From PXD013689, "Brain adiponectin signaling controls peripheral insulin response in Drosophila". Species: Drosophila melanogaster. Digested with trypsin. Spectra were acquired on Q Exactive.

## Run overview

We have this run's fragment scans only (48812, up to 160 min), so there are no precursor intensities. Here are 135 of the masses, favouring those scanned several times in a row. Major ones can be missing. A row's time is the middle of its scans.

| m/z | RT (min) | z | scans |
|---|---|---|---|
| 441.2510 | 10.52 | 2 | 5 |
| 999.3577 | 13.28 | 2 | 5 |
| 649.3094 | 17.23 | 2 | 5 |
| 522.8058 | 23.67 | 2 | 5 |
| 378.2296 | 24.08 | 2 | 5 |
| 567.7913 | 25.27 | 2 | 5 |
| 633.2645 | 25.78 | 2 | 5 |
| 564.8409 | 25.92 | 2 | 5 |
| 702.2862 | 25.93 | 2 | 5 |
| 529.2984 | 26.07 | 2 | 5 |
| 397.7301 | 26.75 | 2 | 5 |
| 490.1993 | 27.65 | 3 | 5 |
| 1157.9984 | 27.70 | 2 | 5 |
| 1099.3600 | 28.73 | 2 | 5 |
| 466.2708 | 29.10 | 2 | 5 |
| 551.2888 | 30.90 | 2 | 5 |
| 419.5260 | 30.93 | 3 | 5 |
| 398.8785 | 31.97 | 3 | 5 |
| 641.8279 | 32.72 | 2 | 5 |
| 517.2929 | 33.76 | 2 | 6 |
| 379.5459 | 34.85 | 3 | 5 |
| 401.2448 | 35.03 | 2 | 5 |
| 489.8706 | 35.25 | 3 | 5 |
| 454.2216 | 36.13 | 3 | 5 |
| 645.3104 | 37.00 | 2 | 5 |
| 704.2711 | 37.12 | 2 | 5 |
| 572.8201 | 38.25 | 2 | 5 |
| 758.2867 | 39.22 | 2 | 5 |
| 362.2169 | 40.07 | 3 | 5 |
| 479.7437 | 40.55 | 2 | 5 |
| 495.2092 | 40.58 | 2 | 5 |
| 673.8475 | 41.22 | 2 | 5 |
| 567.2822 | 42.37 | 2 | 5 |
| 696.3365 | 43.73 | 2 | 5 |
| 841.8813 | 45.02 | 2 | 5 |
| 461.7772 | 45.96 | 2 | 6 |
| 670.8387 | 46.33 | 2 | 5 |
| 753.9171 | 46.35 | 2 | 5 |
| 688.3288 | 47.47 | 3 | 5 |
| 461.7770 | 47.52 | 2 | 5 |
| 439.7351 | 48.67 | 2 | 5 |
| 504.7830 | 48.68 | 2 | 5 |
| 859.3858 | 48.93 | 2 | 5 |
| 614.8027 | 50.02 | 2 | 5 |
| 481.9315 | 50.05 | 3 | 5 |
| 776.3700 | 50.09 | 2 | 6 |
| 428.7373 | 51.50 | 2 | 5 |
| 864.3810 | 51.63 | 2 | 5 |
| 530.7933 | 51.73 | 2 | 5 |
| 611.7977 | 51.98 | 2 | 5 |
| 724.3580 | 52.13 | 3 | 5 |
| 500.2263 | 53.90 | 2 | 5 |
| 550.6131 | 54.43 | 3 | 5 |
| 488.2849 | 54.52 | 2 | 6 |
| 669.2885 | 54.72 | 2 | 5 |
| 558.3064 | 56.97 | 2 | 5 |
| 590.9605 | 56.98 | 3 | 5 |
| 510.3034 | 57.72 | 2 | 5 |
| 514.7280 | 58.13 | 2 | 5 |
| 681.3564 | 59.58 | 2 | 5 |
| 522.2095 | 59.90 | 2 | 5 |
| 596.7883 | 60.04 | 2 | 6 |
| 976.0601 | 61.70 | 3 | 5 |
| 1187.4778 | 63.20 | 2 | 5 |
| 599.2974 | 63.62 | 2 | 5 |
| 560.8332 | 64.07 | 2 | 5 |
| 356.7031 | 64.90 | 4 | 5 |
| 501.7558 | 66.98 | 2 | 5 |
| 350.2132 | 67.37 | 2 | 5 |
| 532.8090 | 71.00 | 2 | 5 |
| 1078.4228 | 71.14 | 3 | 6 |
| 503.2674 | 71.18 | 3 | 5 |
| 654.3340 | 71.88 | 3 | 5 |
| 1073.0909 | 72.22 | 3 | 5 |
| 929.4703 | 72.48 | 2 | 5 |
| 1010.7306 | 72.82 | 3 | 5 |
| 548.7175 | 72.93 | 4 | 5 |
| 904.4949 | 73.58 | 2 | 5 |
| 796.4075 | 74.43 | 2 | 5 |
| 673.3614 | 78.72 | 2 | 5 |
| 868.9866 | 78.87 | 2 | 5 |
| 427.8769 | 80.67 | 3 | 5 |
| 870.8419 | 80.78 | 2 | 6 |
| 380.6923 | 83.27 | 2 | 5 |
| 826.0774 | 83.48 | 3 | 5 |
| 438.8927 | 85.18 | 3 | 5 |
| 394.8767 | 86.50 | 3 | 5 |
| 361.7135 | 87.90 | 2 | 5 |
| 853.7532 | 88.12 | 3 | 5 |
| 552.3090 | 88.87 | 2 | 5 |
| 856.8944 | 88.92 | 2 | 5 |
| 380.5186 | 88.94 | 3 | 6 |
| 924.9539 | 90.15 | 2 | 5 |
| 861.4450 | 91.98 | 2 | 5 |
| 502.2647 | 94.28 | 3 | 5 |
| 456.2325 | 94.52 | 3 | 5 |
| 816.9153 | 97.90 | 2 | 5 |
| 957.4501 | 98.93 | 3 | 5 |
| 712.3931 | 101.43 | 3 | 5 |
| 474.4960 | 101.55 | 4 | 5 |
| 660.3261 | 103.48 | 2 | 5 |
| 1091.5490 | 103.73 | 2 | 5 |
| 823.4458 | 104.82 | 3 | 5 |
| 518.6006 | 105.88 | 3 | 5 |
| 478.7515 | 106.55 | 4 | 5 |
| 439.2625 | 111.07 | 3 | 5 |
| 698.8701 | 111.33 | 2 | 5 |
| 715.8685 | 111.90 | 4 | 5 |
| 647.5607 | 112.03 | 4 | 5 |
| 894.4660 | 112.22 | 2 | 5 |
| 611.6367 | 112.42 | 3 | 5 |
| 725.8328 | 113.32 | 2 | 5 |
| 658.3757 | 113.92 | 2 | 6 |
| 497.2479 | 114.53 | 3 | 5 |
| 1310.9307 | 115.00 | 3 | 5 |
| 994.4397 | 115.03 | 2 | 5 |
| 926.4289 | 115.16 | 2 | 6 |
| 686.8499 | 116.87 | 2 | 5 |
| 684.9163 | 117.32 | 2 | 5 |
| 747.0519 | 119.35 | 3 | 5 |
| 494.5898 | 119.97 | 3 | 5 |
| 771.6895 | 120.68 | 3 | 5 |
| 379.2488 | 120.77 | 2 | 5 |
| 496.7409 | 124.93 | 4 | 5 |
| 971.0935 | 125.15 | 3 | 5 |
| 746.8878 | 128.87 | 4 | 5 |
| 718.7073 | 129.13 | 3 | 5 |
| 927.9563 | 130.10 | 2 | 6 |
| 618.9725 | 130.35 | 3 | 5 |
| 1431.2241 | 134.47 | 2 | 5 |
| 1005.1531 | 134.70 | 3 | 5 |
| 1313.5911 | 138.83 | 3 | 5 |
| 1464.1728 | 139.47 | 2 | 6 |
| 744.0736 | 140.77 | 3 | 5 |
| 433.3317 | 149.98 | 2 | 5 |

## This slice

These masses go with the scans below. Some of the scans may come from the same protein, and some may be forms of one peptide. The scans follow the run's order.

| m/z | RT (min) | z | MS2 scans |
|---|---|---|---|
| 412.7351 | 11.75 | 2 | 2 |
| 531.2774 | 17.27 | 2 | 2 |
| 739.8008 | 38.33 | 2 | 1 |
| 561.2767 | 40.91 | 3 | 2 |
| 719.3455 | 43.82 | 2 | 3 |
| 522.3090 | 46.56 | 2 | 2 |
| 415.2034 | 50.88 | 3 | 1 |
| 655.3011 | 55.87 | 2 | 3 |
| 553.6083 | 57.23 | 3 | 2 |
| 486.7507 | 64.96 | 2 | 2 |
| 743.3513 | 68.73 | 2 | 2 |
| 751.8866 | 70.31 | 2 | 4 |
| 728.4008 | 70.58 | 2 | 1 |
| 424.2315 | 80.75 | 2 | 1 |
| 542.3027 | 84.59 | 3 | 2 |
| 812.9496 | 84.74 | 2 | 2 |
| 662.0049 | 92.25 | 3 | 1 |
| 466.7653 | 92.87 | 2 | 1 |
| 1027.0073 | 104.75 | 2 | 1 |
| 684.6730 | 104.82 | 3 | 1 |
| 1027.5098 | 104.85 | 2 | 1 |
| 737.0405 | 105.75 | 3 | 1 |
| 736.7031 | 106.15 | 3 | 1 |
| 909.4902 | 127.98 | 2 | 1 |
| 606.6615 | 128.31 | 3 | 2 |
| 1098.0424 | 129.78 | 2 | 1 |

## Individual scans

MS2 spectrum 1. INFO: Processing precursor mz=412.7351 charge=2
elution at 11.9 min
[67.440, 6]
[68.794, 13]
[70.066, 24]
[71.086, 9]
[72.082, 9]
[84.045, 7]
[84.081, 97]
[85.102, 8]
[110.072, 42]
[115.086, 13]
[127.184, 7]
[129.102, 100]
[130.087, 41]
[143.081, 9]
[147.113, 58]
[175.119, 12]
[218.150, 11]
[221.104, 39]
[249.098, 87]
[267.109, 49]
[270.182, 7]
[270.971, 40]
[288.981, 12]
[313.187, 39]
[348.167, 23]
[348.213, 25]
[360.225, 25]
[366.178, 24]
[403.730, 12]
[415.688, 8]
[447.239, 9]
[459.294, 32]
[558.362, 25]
Explained peaks: y1 +K 147.113, y2 +A 218.150, y4 +AA 360.225, y5 +V 459.294, y6 +V 558.362, y7++ +H 348.213, b2 +EH 267.109, b3 +V 366.178, y1-H2O 129.102, y1-NH3 130.087, b2-H2O 249.098, b3-H2O 348.167, b4-H2O 447.239, p-H2O++ 403.730, int AA-CO 115.086, int AA 143.081, int VVA 270.182, int VAAA 313.187, V immonium 72.082, E-H2O immonium 84.045, K-NH3 immonium 84.081, H immonium 110.072
Peptide call: EHVVAAAK, probability 99%

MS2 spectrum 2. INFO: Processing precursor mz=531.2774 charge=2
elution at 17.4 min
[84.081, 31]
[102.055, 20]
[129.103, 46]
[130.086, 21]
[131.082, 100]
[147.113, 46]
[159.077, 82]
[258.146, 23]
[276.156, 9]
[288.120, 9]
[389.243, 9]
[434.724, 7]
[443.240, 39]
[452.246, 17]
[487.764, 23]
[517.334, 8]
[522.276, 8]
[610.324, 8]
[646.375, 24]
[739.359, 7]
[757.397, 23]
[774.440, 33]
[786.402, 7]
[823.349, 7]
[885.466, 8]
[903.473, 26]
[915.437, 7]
Explained peaks: y1 +K 147.113, y2 +E 276.156, y3 +I 389.243, y4 +K 517.334, y5 +E 646.375, y6 +Q 774.440, y7 +E 903.473, y7++ 452.246, y8++ +A 487.764, b2 +SA 159.077, b3 +E 288.120, b7 786.402, b8 +E 915.437, y1-H2O 129.103, y1-NH3 130.086, y2-H2O 258.146, y6-NH3 757.397, y7-H2O 885.466, y7-H2O++ 443.240, a2 131.082, p-H2O++ 522.276, K-NH3 immonium 84.081, E immonium 102.055
Peptide call: SAEQEKIEK, probability 99%

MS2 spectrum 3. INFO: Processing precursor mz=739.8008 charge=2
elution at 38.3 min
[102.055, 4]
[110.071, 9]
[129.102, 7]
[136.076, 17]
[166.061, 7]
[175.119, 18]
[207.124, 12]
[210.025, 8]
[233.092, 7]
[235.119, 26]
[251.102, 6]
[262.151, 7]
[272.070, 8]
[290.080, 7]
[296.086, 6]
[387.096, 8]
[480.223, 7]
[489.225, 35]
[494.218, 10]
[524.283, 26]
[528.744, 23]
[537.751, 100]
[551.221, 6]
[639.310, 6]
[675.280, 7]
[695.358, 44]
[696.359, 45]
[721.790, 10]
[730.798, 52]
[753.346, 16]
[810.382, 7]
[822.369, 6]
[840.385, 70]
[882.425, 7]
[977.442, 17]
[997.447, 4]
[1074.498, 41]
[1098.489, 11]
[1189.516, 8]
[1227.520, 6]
Explained peaks: y1 +R 175.119, y2 +S 262.151, y4 +YV 524.283, y5 +D 639.310, y6 +N 753.346, y7 +S 840.385, y8 +H 977.442, y8++ 489.225, y9 +P 1074.498, y9++ 537.751, y10 +D 1189.516, y11++ +C(+57.02) 675.280, b2 +EC(+57.02) 290.080, y7-H2O 822.369, y8-H2O++ 480.223, y9-H2O++ 528.744, b2-H2O 272.070, b3-H2O 387.096, a1 102.055, p-H2O++ 730.798, int PH-CO 207.124, int PH 235.119, int PHSND 551.221, H immonium 110.071, Y immonium 136.076
Peptide call: EC(+57.02)DPHSNDYVSR, probability 99%

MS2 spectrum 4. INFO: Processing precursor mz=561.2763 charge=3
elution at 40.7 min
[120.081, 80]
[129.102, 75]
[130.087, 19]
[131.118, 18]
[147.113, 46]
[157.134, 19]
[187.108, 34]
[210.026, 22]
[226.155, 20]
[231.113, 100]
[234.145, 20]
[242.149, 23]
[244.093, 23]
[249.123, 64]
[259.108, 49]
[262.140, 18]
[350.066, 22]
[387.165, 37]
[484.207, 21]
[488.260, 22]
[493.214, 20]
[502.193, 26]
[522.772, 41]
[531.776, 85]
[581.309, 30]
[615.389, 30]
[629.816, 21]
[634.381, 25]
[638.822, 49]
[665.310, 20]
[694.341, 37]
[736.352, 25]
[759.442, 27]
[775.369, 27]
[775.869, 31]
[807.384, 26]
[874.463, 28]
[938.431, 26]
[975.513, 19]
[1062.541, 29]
Explained peaks: y1 +K 147.113, y2 +D 262.140, y5 +PKK 615.389, y7 +GS 759.442, y8 +D 874.463, y9 +T 975.513, y9++ 488.260, y10 +S 1062.541, y10++ 531.776, y11++ +V 581.309, y12++ +D 638.822, y1-H2O 129.102, y1-NH3 130.087, y3-NH3++ 187.108, y10-H2O++ 522.772, y12-H2O++ 629.816, y13-NH3++ 694.341, b2-H2O 259.108, b3-H2O 387.165, b4-H2O 502.193, a2 249.123, int PK 226.155, int QD 244.093, F immonium 120.081
Peptide call: EFQDVSTDGSPKKDK with an M+1 precursor, probability 99%

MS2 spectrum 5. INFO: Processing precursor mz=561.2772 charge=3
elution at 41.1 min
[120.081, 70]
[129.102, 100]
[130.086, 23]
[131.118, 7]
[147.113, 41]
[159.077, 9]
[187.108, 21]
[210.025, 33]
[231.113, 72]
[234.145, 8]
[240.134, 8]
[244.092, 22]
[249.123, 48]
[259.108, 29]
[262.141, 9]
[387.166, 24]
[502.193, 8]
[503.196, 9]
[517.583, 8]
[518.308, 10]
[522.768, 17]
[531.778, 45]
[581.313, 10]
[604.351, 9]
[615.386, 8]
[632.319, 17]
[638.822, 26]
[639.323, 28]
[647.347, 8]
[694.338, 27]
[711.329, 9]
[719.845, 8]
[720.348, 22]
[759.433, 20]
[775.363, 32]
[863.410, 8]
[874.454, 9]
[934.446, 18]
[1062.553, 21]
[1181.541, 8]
Explained peaks: y1 +K 147.113, y2 +D 262.141, y5 +PKK 615.386, y7 +GS 759.433, y8 +D 874.454, y10 +ST 1062.553, y10++ 531.778, y11++ +V 581.313, y12++ +D 638.822, y1-H2O 129.102, y1-NH3 130.086, y3-NH3++ 187.108, y10-H2O++ 522.768, y13-NH3++ 694.338, b2-H2O 259.108, b3-H2O 387.166, b4-H2O 502.193, a2 249.123, int QD 244.092, F immonium 120.081, b4-H2O isotope 503.196, y12++ isotope 639.323
Peptide call: EFQDVSTDGSPKKDK with an M+1 precursor, probability 99%

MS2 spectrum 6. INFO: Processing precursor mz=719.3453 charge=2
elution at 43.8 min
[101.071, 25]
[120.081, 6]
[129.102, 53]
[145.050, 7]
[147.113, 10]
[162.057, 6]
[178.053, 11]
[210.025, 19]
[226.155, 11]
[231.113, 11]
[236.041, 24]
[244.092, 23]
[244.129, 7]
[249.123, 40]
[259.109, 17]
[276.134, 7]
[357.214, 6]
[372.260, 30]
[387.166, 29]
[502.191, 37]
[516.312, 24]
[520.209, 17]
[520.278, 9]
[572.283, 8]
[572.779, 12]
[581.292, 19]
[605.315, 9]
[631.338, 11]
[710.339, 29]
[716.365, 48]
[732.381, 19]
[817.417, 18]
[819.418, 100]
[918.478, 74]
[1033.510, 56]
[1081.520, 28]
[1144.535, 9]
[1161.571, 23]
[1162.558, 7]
Explained peaks: y1 +K 147.113, y3 +PK 372.260, y5 +GS 516.312, y6 +D 631.338, y7 +T 732.381, y8 +S 819.418, y9 +V 918.478, y10 +D 1033.510, y11 +Q 1161.571, y11++ 581.292, b4 520.209, y1-H2O 129.102, y11-NH3 1144.535, y11-H2O++ 572.283, y11-NH3++ 572.779, b2-H2O 259.109, b3-H2O 387.166, b4-H2O 502.191, a2 249.123, p-H2O++ 710.339, int PK 226.155, int QD 244.092, int FQ 276.134, Q immonium 101.071, F immonium 120.081
Peptide call: EFQDVSTDGSPKK, probability 99%

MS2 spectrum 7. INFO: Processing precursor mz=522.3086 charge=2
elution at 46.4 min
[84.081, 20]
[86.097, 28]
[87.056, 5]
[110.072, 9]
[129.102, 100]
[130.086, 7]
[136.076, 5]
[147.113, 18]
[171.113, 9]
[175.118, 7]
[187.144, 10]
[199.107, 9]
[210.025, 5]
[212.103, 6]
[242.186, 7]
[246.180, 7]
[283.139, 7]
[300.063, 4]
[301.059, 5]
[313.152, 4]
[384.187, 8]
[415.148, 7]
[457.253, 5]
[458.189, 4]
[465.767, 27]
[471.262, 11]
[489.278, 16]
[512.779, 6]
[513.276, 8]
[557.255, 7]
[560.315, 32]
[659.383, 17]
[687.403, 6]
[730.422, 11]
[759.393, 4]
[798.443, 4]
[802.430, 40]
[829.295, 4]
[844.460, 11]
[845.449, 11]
Explained peaks: y1 +K 147.113, y2 +V 246.180, y6 687.403, y7 +D 802.430, y8++ +K 465.767, b2 +LK 242.186, b7 798.443, y1-H2O 129.102, y1-NH3 130.086, y8-NH3++ 457.253, int DEVN 458.189, K-NH3 immonium 84.081, L/I immonium 86.097, N immonium 87.056
Peptide call: LKDEVNVVK, probability 99%

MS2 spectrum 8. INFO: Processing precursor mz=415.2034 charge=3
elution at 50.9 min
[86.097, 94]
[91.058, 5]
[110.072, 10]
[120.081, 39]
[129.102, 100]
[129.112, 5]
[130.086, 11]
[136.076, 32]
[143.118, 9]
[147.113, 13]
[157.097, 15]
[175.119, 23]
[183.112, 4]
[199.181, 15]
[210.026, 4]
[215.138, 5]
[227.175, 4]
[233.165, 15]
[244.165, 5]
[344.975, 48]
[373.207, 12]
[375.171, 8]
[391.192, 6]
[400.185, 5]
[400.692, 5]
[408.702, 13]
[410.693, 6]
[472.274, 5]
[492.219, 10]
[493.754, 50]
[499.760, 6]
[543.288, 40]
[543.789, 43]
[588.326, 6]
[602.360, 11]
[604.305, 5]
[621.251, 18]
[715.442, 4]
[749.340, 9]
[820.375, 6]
Explained peaks: y1 +R 175.119, y3 +TD 391.192, y5 +DD 621.251, y6 +K 749.340, y6++ 375.171, y7 +A 820.375, y7++ 410.693, y8++ +Y 492.219, a2 233.165, L/I immonium 86.097, F immonium 120.081, R immonium 129.112, Y immonium 136.076
Peptide call: FIYAKDDTDR, probability 99%

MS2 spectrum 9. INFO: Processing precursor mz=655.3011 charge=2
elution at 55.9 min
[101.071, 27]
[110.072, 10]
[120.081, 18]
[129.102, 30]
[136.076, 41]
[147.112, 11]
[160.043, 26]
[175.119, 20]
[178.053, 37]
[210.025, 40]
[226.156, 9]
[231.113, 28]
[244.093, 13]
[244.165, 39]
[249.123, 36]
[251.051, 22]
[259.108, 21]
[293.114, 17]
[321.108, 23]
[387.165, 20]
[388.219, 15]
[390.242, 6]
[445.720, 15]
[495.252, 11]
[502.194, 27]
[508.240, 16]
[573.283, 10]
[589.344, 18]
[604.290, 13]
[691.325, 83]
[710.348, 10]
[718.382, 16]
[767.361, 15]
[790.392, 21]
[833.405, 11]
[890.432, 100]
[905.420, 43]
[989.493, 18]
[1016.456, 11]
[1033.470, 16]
Compared with scan 6, the neutral mass is about 128.09 Da lighter. Recurring here: that scan's y1. Moved by the same mass: that scan's y3 to 244.165 (y2 here), y5 to 388.219 (y4 here), y7 to 604.290 (y6 here), y8 to 691.325 (y7 here), y9 to 790.392 (y8 here).
Explained peaks: y1 +K 147.112, y2 +P 244.165, y4 +GS 388.219, y6 +TD 604.290, y7 +S 691.325, y8 +V 790.392, y9 +D 905.420, y10 +Q 1033.470, y1-H2O 129.102, y2-H2O 226.156, y10-NH3 1016.456, y10-H2O++ 508.240, b2-H2O 259.108, b3-H2O 387.165, b4-H2O 502.194, a2 249.123, int QD 244.093, Q immonium 101.071, F immonium 120.081
Peptide call: EFQDVSTDGSPK, probability 99%

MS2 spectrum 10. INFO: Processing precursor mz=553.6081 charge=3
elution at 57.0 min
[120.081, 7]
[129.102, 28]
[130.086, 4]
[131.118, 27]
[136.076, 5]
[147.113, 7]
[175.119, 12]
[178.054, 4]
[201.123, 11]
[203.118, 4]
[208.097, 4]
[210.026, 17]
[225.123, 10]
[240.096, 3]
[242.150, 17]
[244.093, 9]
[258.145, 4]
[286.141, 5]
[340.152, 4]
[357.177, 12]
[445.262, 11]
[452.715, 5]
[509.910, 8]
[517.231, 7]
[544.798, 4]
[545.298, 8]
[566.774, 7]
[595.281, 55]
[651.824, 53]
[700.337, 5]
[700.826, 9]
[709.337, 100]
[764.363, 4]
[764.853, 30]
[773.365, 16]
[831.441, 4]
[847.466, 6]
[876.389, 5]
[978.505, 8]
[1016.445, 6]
Explained peaks: y1 +R 175.119, y3 +NR 445.262, y7++ 452.715, y8++ +E 517.231, y9++ +V 566.774, y10++ +G 595.281, y11++ +I 651.824, y12++ +D 709.337, y13++ +Q 773.365, b2 +LQ 242.150, b3 +D 357.177, y8-NH3 1016.445, y12-H2O++ 700.337, y12-NH3++ 700.826, y13-H2O++ 764.363, y13-NH3++ 764.853, b2-NH3 225.123, b3-NH3 340.152, int QD 244.093, int DIG 286.141
Peptide call: LQDIGVENTEDNRR, probability 99%

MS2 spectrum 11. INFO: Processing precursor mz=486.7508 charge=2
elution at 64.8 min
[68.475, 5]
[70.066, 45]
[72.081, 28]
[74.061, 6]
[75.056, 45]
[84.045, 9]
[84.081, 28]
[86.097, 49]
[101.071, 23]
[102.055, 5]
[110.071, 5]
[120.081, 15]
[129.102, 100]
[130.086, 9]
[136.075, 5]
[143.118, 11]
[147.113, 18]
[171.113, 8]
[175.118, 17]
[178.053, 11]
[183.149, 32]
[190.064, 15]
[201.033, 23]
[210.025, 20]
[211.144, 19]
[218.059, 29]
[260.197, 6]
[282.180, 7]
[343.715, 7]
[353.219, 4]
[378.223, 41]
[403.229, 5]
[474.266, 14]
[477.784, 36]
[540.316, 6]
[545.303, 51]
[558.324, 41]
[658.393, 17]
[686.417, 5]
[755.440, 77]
Explained peaks: y1 +R 175.118, y3 +VE 403.229, y4 +A 474.266, y5 +A 545.303, y6 +L 658.393, y7 +P 755.440, y7++ 378.223, b2 +GC(+57.02) 218.059, a2 190.064, int AV-CO 143.118, int AV 171.113, int PL-CO 183.149, int PL 211.144, int PLA 282.180, int PLAA 353.219, P immonium 70.066, V immonium 72.081, E-H2O immonium 84.045, L/I immonium 86.097, E immonium 102.055
Peptide call: GC(+57.02)PLAAVER, probability 99%

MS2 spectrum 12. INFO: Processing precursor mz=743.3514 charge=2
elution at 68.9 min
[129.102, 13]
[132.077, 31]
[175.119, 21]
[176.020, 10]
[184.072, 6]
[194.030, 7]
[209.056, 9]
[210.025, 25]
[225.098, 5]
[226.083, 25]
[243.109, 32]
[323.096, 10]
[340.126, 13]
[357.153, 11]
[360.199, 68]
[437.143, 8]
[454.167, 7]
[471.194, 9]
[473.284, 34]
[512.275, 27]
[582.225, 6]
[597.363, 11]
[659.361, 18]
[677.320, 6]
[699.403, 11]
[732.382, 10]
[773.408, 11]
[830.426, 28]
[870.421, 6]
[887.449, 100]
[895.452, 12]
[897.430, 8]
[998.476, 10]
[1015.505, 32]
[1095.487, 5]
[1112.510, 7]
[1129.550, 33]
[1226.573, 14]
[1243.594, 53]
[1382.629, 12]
Explained peaks: y1 +R 175.119, y3 +GQ 360.199, y4 +L 473.284, y5 +W 659.361, y6 +N 773.408, y7 +G 830.426, y8 +G 887.449, y9 +Q 1015.505, y10 +N 1129.550, y11 +N 1243.594, b2 +NQ 243.109, b3 +N 357.153, b4 +N 471.194, y8-NH3 870.421, y9-NH3 998.476, y11-NH3 1226.573, b2-H2O 225.098, b2-NH3 226.083, b3-NH3 340.126, b4-NH3 454.167, b5-NH3 582.225
Peptide call: NQNNQGGNWLGQR, probability 99%

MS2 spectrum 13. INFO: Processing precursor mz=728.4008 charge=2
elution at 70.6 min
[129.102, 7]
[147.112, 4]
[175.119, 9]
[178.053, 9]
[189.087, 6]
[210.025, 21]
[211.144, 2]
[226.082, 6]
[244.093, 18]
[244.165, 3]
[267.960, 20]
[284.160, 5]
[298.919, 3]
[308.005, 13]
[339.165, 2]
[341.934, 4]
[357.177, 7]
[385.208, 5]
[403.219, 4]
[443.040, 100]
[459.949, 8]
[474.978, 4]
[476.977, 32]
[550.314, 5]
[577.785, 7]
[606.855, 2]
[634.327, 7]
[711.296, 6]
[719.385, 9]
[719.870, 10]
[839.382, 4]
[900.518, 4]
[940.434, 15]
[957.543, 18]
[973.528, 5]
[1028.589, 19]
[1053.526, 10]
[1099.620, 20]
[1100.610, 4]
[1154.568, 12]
Explained peaks: y1 +R 175.119, y7 900.518, y8 +G 957.543, y9 +A 1028.589, y10 +A 1099.620, y10++ 550.314, y11++ +I 606.855, b2 +EN 244.093, b3 +I 357.177, b2-H2O 226.082, b3-H2O 339.165
Peptide call: ENIAAGQNELLKR, probability 99%

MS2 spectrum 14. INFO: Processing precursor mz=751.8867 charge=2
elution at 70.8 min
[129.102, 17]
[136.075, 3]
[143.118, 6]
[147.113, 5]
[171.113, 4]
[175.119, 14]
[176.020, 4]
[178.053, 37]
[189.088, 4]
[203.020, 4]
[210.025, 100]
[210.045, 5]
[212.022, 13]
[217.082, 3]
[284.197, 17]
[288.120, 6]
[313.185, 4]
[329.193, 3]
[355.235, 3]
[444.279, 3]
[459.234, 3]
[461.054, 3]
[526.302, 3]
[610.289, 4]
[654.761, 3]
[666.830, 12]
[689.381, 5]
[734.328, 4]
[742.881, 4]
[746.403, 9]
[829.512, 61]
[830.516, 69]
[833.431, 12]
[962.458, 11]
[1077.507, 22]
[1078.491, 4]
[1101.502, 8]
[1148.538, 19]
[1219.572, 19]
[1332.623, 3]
Explained peaks: y1 +R 175.119, y6 689.381, y7 +G 746.403, y8 +S 833.431, y9 +E 962.458, y10 +D 1077.507, y11 +A 1148.538, y12 +A 1219.572, y12++ 610.289, y13++ +L 666.830, b2 +GI 171.113, b3 +L 284.197, b4 +A 355.235, a2 143.118, p-H2O++ 742.881
Peptide call: GILAADESGPTMGKR, probability 99%

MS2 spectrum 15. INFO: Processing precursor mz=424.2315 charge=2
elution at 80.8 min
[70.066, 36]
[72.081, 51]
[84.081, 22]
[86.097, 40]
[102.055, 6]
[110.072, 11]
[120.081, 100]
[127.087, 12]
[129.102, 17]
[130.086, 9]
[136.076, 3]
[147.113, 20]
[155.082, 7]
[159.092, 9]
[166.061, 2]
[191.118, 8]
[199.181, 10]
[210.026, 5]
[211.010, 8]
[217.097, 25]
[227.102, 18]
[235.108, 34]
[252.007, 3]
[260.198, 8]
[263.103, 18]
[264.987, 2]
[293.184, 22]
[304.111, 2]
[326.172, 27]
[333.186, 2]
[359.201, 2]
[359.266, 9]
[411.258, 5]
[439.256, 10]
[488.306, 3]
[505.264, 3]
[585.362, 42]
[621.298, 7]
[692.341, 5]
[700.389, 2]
Explained peaks: y1 +K 147.113, y2 +L 260.198, y3 +V 359.266, y4 +E 488.306, y5 +P 585.362, y5++ 293.184, y6 +D 700.389, b2 +FD 263.103, y1-H2O 129.102, y1-NH3 130.086, a2 235.108, int PE 227.102, int PEV 326.172, int PEVL 439.256, P immonium 70.066, V immonium 72.081, K-NH3 immonium 84.081, L/I immonium 86.097, E immonium 102.055, F immonium 120.081
Peptide call: FDPEVLK, probability 99%

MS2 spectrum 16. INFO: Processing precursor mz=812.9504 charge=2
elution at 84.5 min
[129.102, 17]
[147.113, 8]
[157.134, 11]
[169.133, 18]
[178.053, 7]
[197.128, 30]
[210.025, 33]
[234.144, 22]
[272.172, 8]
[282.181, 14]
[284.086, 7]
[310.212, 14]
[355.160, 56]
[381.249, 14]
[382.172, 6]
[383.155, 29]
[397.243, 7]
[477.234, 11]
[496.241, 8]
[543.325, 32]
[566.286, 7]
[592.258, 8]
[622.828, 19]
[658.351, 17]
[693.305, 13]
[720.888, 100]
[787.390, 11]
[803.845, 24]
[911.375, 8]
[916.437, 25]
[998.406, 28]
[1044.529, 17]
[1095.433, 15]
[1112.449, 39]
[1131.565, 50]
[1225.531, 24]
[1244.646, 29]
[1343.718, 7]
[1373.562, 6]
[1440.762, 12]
Explained peaks: y2 +PR 272.172, y5 +GIT 543.325, y6 +N(+0.98) 658.351, y7 +E 787.390, y8 +E 916.437, y9 +K 1044.529, y10 +S 1131.565, y10++ 566.286, y11 +I 1244.646, y11++ 622.828, y12 +V 1343.718, y13 +P 1440.762, y13++ 720.888, b3 +ALP 282.181, b4 +V 381.249, a2 157.134, int PV-CO 169.133, int PV 197.128, int LPV 310.212, int PVIS 397.243
Peptide call: ALPVISKEEN(+0.98)GITPR, probability 99%

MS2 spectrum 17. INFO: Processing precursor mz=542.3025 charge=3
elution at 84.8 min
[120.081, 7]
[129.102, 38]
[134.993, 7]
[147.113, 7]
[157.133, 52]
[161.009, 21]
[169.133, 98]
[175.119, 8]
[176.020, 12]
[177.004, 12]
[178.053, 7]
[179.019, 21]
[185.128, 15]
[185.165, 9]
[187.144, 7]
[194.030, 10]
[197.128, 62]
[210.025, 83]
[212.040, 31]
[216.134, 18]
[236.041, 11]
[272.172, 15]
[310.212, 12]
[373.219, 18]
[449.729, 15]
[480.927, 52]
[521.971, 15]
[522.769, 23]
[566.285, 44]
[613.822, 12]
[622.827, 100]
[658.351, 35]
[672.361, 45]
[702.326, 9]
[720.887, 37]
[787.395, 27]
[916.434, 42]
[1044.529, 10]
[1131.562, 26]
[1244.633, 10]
Same neutral mass as scan 16, in a different charge state and at about the same time. The peaks in common include that scan's y6, y7, y8, y9, y10, y10++, y11++ and y13++.
Explained peaks: y1 +R 175.119, y2 +P 272.172, y3 +T 373.219, y6 +N(+0.98)GI 658.351, y7 +E 787.395, y8 +E 916.434, y9 +K 1044.529, y9++ 522.769, y10 +S 1131.562, y10++ 566.285, y11++ +I 622.827, y12++ +V 672.361, y13++ +P 720.887, y13+++ 480.927, b2 +AL 185.128, y11-H2O++ 613.822, a2 157.133, int PV-CO 169.133, int PV 197.128, int SK 216.134, int LPV 310.212
Peptide call: ALPVISKEEN(+0.98)GITPR, probability 90%

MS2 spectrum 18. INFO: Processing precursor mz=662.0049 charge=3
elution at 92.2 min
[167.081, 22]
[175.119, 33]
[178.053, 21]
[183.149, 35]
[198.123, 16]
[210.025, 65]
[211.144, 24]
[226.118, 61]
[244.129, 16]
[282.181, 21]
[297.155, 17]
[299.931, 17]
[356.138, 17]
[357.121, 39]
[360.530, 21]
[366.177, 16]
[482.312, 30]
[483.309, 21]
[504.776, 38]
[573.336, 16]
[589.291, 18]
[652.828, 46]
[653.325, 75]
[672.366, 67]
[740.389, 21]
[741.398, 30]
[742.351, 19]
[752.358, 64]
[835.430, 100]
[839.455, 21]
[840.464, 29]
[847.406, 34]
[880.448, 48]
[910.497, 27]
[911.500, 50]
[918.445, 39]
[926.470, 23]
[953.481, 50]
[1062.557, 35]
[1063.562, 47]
Explained peaks: y1 +R 175.119, y5 573.336, y7 +NC(+57.02) 847.406, y8 +A 918.445, b9 953.481, y17-H2O++ 926.470
Peptide call: NSRPLQDAAIANC(+57.02)GELVR, probability 90%

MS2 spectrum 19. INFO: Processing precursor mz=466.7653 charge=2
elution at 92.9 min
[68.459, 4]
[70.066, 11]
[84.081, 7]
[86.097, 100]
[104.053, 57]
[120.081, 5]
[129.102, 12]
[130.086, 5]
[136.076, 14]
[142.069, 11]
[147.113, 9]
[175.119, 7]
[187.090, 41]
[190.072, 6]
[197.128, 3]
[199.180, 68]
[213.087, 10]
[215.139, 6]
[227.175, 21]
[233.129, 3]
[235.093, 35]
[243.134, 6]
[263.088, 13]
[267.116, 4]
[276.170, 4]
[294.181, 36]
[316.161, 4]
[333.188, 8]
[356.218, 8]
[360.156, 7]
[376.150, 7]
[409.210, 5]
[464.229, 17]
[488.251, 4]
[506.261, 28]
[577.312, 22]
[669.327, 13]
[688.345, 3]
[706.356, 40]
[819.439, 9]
Explained peaks: y1 +R 175.119, y3 +SA 333.188, y4 +M 464.229, y5 +I 577.312, y6 +E 706.356, y7 +L 819.439, b2 +LL 227.175, b3 +E 356.218, y3-NH3 316.161, y6-H2O 688.345, a2 199.180, int LE-CO 215.139, int LE 243.134, L/I immonium 86.097, M immonium 104.053
Peptide call: LLEIMSAR, probability 99%

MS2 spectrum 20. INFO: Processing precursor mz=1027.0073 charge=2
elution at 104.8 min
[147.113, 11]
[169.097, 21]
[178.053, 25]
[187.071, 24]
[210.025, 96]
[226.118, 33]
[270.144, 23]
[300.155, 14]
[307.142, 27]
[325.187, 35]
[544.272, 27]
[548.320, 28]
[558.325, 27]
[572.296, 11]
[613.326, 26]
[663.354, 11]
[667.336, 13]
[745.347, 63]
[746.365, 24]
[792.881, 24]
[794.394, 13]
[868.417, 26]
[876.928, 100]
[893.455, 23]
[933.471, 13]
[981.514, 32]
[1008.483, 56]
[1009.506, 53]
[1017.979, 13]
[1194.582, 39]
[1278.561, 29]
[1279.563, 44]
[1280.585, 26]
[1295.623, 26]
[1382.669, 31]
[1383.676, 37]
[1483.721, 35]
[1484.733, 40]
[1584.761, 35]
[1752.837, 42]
Explained peaks: y1 +K 147.113, y2 +C(+57.02) 307.142, y4 +KL 548.320, y5 +D 663.354, y6 +M 794.394, y7 +V 893.455, y8 +D 1008.483, y10 +SV 1194.582, y11 +T 1295.623, y12 +S 1382.669, y13 +T 1483.721, y14 +T 1584.761, y14++ 792.881, y16 +PA 1752.837, y16++ 876.928, y17++ +L 933.471, b2 +GE 187.071, b3 +L 300.155, y16-NH3++ 868.417, p-NH3++ 1017.979, int PA 169.097, int PAT 270.144, y12 isotope 1383.676, y13 isotope 1484.733
Peptide call: GELPATTSTSVDVMDKLC(+57.02)K with an M+1 precursor, probability 99%

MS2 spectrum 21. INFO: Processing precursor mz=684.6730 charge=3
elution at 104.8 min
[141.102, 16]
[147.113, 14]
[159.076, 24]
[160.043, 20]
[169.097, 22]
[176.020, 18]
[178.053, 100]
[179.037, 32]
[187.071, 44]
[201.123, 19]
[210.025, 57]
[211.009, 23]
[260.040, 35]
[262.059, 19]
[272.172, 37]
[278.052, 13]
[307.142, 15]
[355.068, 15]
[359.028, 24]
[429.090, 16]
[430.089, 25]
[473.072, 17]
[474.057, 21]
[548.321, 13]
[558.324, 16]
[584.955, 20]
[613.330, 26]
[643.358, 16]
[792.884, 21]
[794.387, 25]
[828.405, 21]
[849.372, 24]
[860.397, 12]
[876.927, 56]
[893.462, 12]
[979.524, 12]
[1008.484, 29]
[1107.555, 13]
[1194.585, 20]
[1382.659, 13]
Explained peaks: y1 +K 147.113, y2 +C(+57.02) 307.142, y4 +KL 548.321, y6 +MD 794.387, y7 +V 893.462, y8 +D 1008.484, y9 +V 1107.555, y10 +S 1194.585, y12 +ST 1382.659, y14++ +TT 792.884, y15++ +A 828.405, y16++ +P 876.927, y16+++ 584.955, b2 +GE 187.071, a2 159.076
Peptide call: GELPATTSTSVDVMDKLC(+57.02)K, probability 99%

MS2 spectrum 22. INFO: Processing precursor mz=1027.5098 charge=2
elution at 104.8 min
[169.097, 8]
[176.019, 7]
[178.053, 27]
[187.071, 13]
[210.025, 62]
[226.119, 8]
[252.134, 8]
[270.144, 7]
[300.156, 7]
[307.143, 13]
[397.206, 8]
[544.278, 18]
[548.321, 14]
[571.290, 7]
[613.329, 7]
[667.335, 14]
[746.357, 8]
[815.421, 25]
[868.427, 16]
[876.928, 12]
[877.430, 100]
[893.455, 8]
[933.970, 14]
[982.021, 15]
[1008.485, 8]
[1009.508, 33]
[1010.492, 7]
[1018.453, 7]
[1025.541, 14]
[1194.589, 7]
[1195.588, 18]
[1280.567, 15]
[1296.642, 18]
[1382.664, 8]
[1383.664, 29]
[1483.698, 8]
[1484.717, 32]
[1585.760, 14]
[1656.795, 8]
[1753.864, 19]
Explained peaks: y2 +C(+57.02)K 307.143, y4 +KL 548.321, y7 +VMD 893.455, y8 +D 1008.485, y10 +SV 1194.589, y12 +ST 1382.664, y13 +T 1483.698, y16++ +PAT 876.928, b2 +GE 187.071, b3 +L 300.156, b4 +P 397.206, y16++ isotope 877.430, y10 isotope 1195.588, y12 isotope 1383.664
Peptide call: GELPATTSTSVDVMDKLC(+57.02)K with an M+2 precursor, probability 99%

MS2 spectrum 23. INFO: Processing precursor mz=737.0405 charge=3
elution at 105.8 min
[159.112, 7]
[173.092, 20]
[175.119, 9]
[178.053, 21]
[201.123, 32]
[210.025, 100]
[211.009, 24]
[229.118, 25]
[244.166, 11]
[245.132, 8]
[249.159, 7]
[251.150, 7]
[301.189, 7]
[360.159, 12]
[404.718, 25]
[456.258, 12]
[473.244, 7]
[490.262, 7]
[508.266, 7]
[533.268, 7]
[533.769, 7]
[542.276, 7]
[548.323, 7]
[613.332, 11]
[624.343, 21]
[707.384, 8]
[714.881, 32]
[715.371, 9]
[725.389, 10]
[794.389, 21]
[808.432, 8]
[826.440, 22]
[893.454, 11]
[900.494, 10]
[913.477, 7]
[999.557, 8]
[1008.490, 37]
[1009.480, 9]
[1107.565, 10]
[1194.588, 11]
Explained peaks: y4 548.323, y6 +MD 794.389, y7 +V 893.454, y8 +D 1008.490, y9 +V 1107.565, y10 +S 1194.588, b4 456.258, b6 +PA 624.343, b7 +T 725.389, b8 +T 826.440, b9 +S 913.477, b7-H2O 707.384, b8-H2O 808.432, b8-H2O++ 404.718, b11-H2O++ 542.276
Peptide call: RGELPATTSTSVDVMDKLC(+57.02)K with an M+1 precursor, probability 99%

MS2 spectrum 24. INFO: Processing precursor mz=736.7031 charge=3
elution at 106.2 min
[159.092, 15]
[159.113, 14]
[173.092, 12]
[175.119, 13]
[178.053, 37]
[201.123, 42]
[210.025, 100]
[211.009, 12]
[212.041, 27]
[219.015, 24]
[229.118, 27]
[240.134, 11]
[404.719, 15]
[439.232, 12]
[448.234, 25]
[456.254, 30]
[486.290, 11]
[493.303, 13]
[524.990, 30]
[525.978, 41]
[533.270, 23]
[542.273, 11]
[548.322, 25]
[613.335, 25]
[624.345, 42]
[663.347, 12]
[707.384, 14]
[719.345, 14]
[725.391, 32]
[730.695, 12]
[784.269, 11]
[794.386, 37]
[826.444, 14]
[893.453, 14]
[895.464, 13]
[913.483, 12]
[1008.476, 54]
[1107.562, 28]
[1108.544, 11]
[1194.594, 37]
Against scan 21, this peptide measures about 156.09 Da heavier. Shared peaks include scan 21's y4, y6, y7, y8, y9 and y10.
Explained peaks: y4 548.322, y5 +D 663.347, y6 +M 794.386, y7 +V 893.453, y8 +D 1008.476, y9 +V 1107.562, y10 +S 1194.594, b4 456.254, b6 +PA 624.345, b7 +T 725.391, b8 +T 826.444, b9 +S 913.483, b4-NH3 439.232, b7-H2O 707.384, b8-H2O++ 404.719, b9-H2O 895.464, b9-H2O++ 448.234, b11-H2O++ 542.273, p-H2O+++ 730.695, int AT 173.092
Peptide call: RGELPATTSTSVDVMDKLC(+57.02)K, probability 99%

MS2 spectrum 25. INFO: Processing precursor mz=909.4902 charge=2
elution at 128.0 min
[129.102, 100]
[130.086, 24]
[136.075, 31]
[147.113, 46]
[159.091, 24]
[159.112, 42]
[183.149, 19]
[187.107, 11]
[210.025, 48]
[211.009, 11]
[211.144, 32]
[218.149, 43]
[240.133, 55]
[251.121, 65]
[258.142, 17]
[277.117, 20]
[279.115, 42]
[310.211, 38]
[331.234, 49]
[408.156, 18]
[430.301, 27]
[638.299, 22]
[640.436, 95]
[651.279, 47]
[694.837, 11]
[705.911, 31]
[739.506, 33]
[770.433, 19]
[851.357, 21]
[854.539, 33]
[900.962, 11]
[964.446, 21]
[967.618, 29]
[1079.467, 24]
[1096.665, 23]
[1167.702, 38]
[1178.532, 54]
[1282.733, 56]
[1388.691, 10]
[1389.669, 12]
Explained peaks: y1 +K 147.113, y2 +A 218.149, y3 +L 331.234, y4 +V 430.301, y6 +PL 640.436, y7 +V 739.506, y8 +D 854.539, y9 +I 967.618, y10 +E 1096.665, y11 +A 1167.702, y12 +D 1282.733, y13++ +K 705.911, y14++ +E 770.433, b2 +MF 279.115, b3 +E 408.156, b5 +KD 651.279, b7 +AE 851.357, b8 +I 964.446, b9 +D 1079.467, b10 +V 1178.532, b11++ +P 638.299, b12 +L 1388.691, b12++ 694.837, y1-H2O 129.102, y1-NH3 130.086, a2 251.121, p-NH3++ 900.962, int PL-CO 183.149, int PL 211.144, int EK-H2O 240.133, int EK 258.142, int FE 277.117, int VPL 310.211
Peptide call: MFEKDAEIDVPLVLAK, probability 99%

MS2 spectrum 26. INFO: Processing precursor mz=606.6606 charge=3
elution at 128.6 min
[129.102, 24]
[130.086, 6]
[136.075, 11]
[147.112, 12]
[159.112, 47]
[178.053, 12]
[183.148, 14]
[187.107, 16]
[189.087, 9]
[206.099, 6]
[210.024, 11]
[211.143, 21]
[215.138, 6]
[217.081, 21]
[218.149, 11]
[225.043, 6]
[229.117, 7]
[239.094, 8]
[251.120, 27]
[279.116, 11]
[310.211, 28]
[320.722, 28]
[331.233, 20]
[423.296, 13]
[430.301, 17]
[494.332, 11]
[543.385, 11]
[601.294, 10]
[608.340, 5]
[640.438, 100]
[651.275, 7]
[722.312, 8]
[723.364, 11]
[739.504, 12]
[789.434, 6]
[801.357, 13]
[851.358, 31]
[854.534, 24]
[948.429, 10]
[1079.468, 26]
Same neutral mass as scan 25, at another charge. Recurring here: that scan's b9, y1, y2, y3, y4, y6, y7 and y8.
Explained peaks: y1 +K 147.112, y2 +A 218.149, y3 +L 331.233, y4 +V 430.301, y5 +L 543.385, y6 +P 640.438, y6++ 320.722, y7 +V 739.504, y8 +D 854.534, b2 +MF 279.116, b5 +EKD 651.275, b6 +A 722.312, b7 +E 851.358, b9 +ID 1079.468, y1-H2O 129.102, y1-NH3 130.086, a2 251.120, int PL-CO 183.148, int PL 211.143, int ID 229.117, int VPL 310.211, int PLVL 423.296, int PLVLA 494.332
Peptide call: MFEKDAEIDVPLVLAK, probability 99%

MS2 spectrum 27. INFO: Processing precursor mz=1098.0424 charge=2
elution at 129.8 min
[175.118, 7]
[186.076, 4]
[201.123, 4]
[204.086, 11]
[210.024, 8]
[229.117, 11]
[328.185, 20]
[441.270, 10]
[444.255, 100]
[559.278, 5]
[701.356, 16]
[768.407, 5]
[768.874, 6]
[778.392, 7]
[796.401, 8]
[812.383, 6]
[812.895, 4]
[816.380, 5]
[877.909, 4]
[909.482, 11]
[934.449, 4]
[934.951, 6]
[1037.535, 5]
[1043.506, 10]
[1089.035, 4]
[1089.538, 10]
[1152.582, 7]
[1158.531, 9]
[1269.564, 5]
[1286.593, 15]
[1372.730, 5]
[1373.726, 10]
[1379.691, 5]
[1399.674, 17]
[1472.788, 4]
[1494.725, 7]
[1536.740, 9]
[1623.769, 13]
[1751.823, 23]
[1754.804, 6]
Explained peaks: y1 +R 175.118, y4 +PAT 444.255, y5 +D 559.278, y7 +AA 701.356, y8 +D 816.380, y10 +NI 1043.506, y11 +D 1158.531, y12 +Q 1286.593, y13 +L 1399.674, y14 +H 1536.740, y14++ 768.874, y15 +S 1623.769, y15++ 812.383, y16 +M 1754.804, y16++ 877.909, y17++ +L 934.449, b2 +DL 229.117, b3 +V 328.185, b4 +L 441.270, b7 +MSH 796.401, b8 +L 909.482, b9 +Q 1037.535, b12 +DNI 1379.691, b13 +D 1494.725, b16 +AAD 1751.823, y12-NH3 1269.564, b7-H2O 778.392, a2 201.123, a7 768.407, p-H2O++ 1089.035, y17++ isotope 934.951
Peptide call: DLVLMSHLQDNIDAADPATR, probability 99%

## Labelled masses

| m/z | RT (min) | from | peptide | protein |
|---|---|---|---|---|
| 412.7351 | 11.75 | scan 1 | EHVVAAAK | eIF3c |
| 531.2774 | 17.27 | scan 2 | SAEQEKIEK | eIF3c |
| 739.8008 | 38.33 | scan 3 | EC(+57.02)DPHSNDYVSR | eIF3c |
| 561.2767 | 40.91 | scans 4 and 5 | EFQDVSTDGSPKKDK with an M+1 precursor | hts (or a close relative) |
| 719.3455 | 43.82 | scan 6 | EFQDVSTDGSPKK | hts (or a close relative) |
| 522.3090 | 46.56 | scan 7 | LKDEVNVVK | eIF3c |
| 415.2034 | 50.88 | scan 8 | FIYAKDDTDR | eIF3c |
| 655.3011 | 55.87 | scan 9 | EFQDVSTDGSPK | hts (or a close relative) |
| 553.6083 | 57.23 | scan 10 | LQDIGVENTEDNRR | Ald1 |
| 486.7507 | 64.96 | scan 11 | GC(+57.02)PLAAVER | eIF3c |
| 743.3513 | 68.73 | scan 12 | NQNNQGGNWLGQR | eIF3c |
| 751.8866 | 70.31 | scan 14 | GILAADESGPTMGKR | Ald1 |
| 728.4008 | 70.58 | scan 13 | ENIAAGQNELLKR | Ald1 |
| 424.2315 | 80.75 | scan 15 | FDPEVLK | eIF3c |
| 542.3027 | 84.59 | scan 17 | ALPVISKEEN(+0.98)GITPR | eIF3c |
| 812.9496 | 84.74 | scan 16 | ALPVISKEEN(+0.98)GITPR | eIF3c |
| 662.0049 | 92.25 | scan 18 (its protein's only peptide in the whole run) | NSRPLQDAAIANC(+57.02)GELVR | Moca-cyp (rests on one peptide) |
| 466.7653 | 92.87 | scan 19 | LLEIMSAR | eIF3c |
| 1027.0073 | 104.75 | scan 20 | GELPATTSTSVDVMDKLC(+57.02)K with an M+1 precursor | eIF3c |
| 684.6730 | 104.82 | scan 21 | GELPATTSTSVDVMDKLC(+57.02)K | eIF3c |
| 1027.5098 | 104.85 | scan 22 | GELPATTSTSVDVMDKLC(+57.02)K with an M+2 precursor | eIF3c |
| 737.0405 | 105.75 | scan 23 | RGELPATTSTSVDVMDKLC(+57.02)K with an M+1 precursor | eIF3c |
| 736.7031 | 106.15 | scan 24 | RGELPATTSTSVDVMDKLC(+57.02)K | eIF3c |
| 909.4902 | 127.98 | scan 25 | MFEKDAEIDVPLVLAK | eIF3c |
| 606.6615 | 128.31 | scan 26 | MFEKDAEIDVPLVLAK | eIF3c |
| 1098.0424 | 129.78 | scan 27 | DLVLMSHLQDNIDAADPATR | eIF3c |

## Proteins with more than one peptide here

- Scans 1, 2, 3, 7, 8, 11, 12, 15, 16, 17, 19, 20, 21, 22, 23, 24, 25, 26 and 27: 14 peptides of Eukaryotic translation initiation factor 3 subunit C (eIF3c, A1ZAX1). These scans cover residues 88-102, 296-319, 419-427, 438-458, 491-497, 500-529, 553-572, 625-633, 701-708 and 864-876 of its 910 residues.
- Scans 4, 5, 6 and 9: 3 peptides of Isoform B of Protein hu-li tai shao (hts, Q02645-2). These scans cover residues 681-695 of its 718 residues. Each could also come from a close relative.
- Scans 10, 13 and 14: 3 peptides of Fructose-bisphosphate aldolase (Ald1, P07764). These scans cover residues 29-57 and 318-330 of its 361 residues.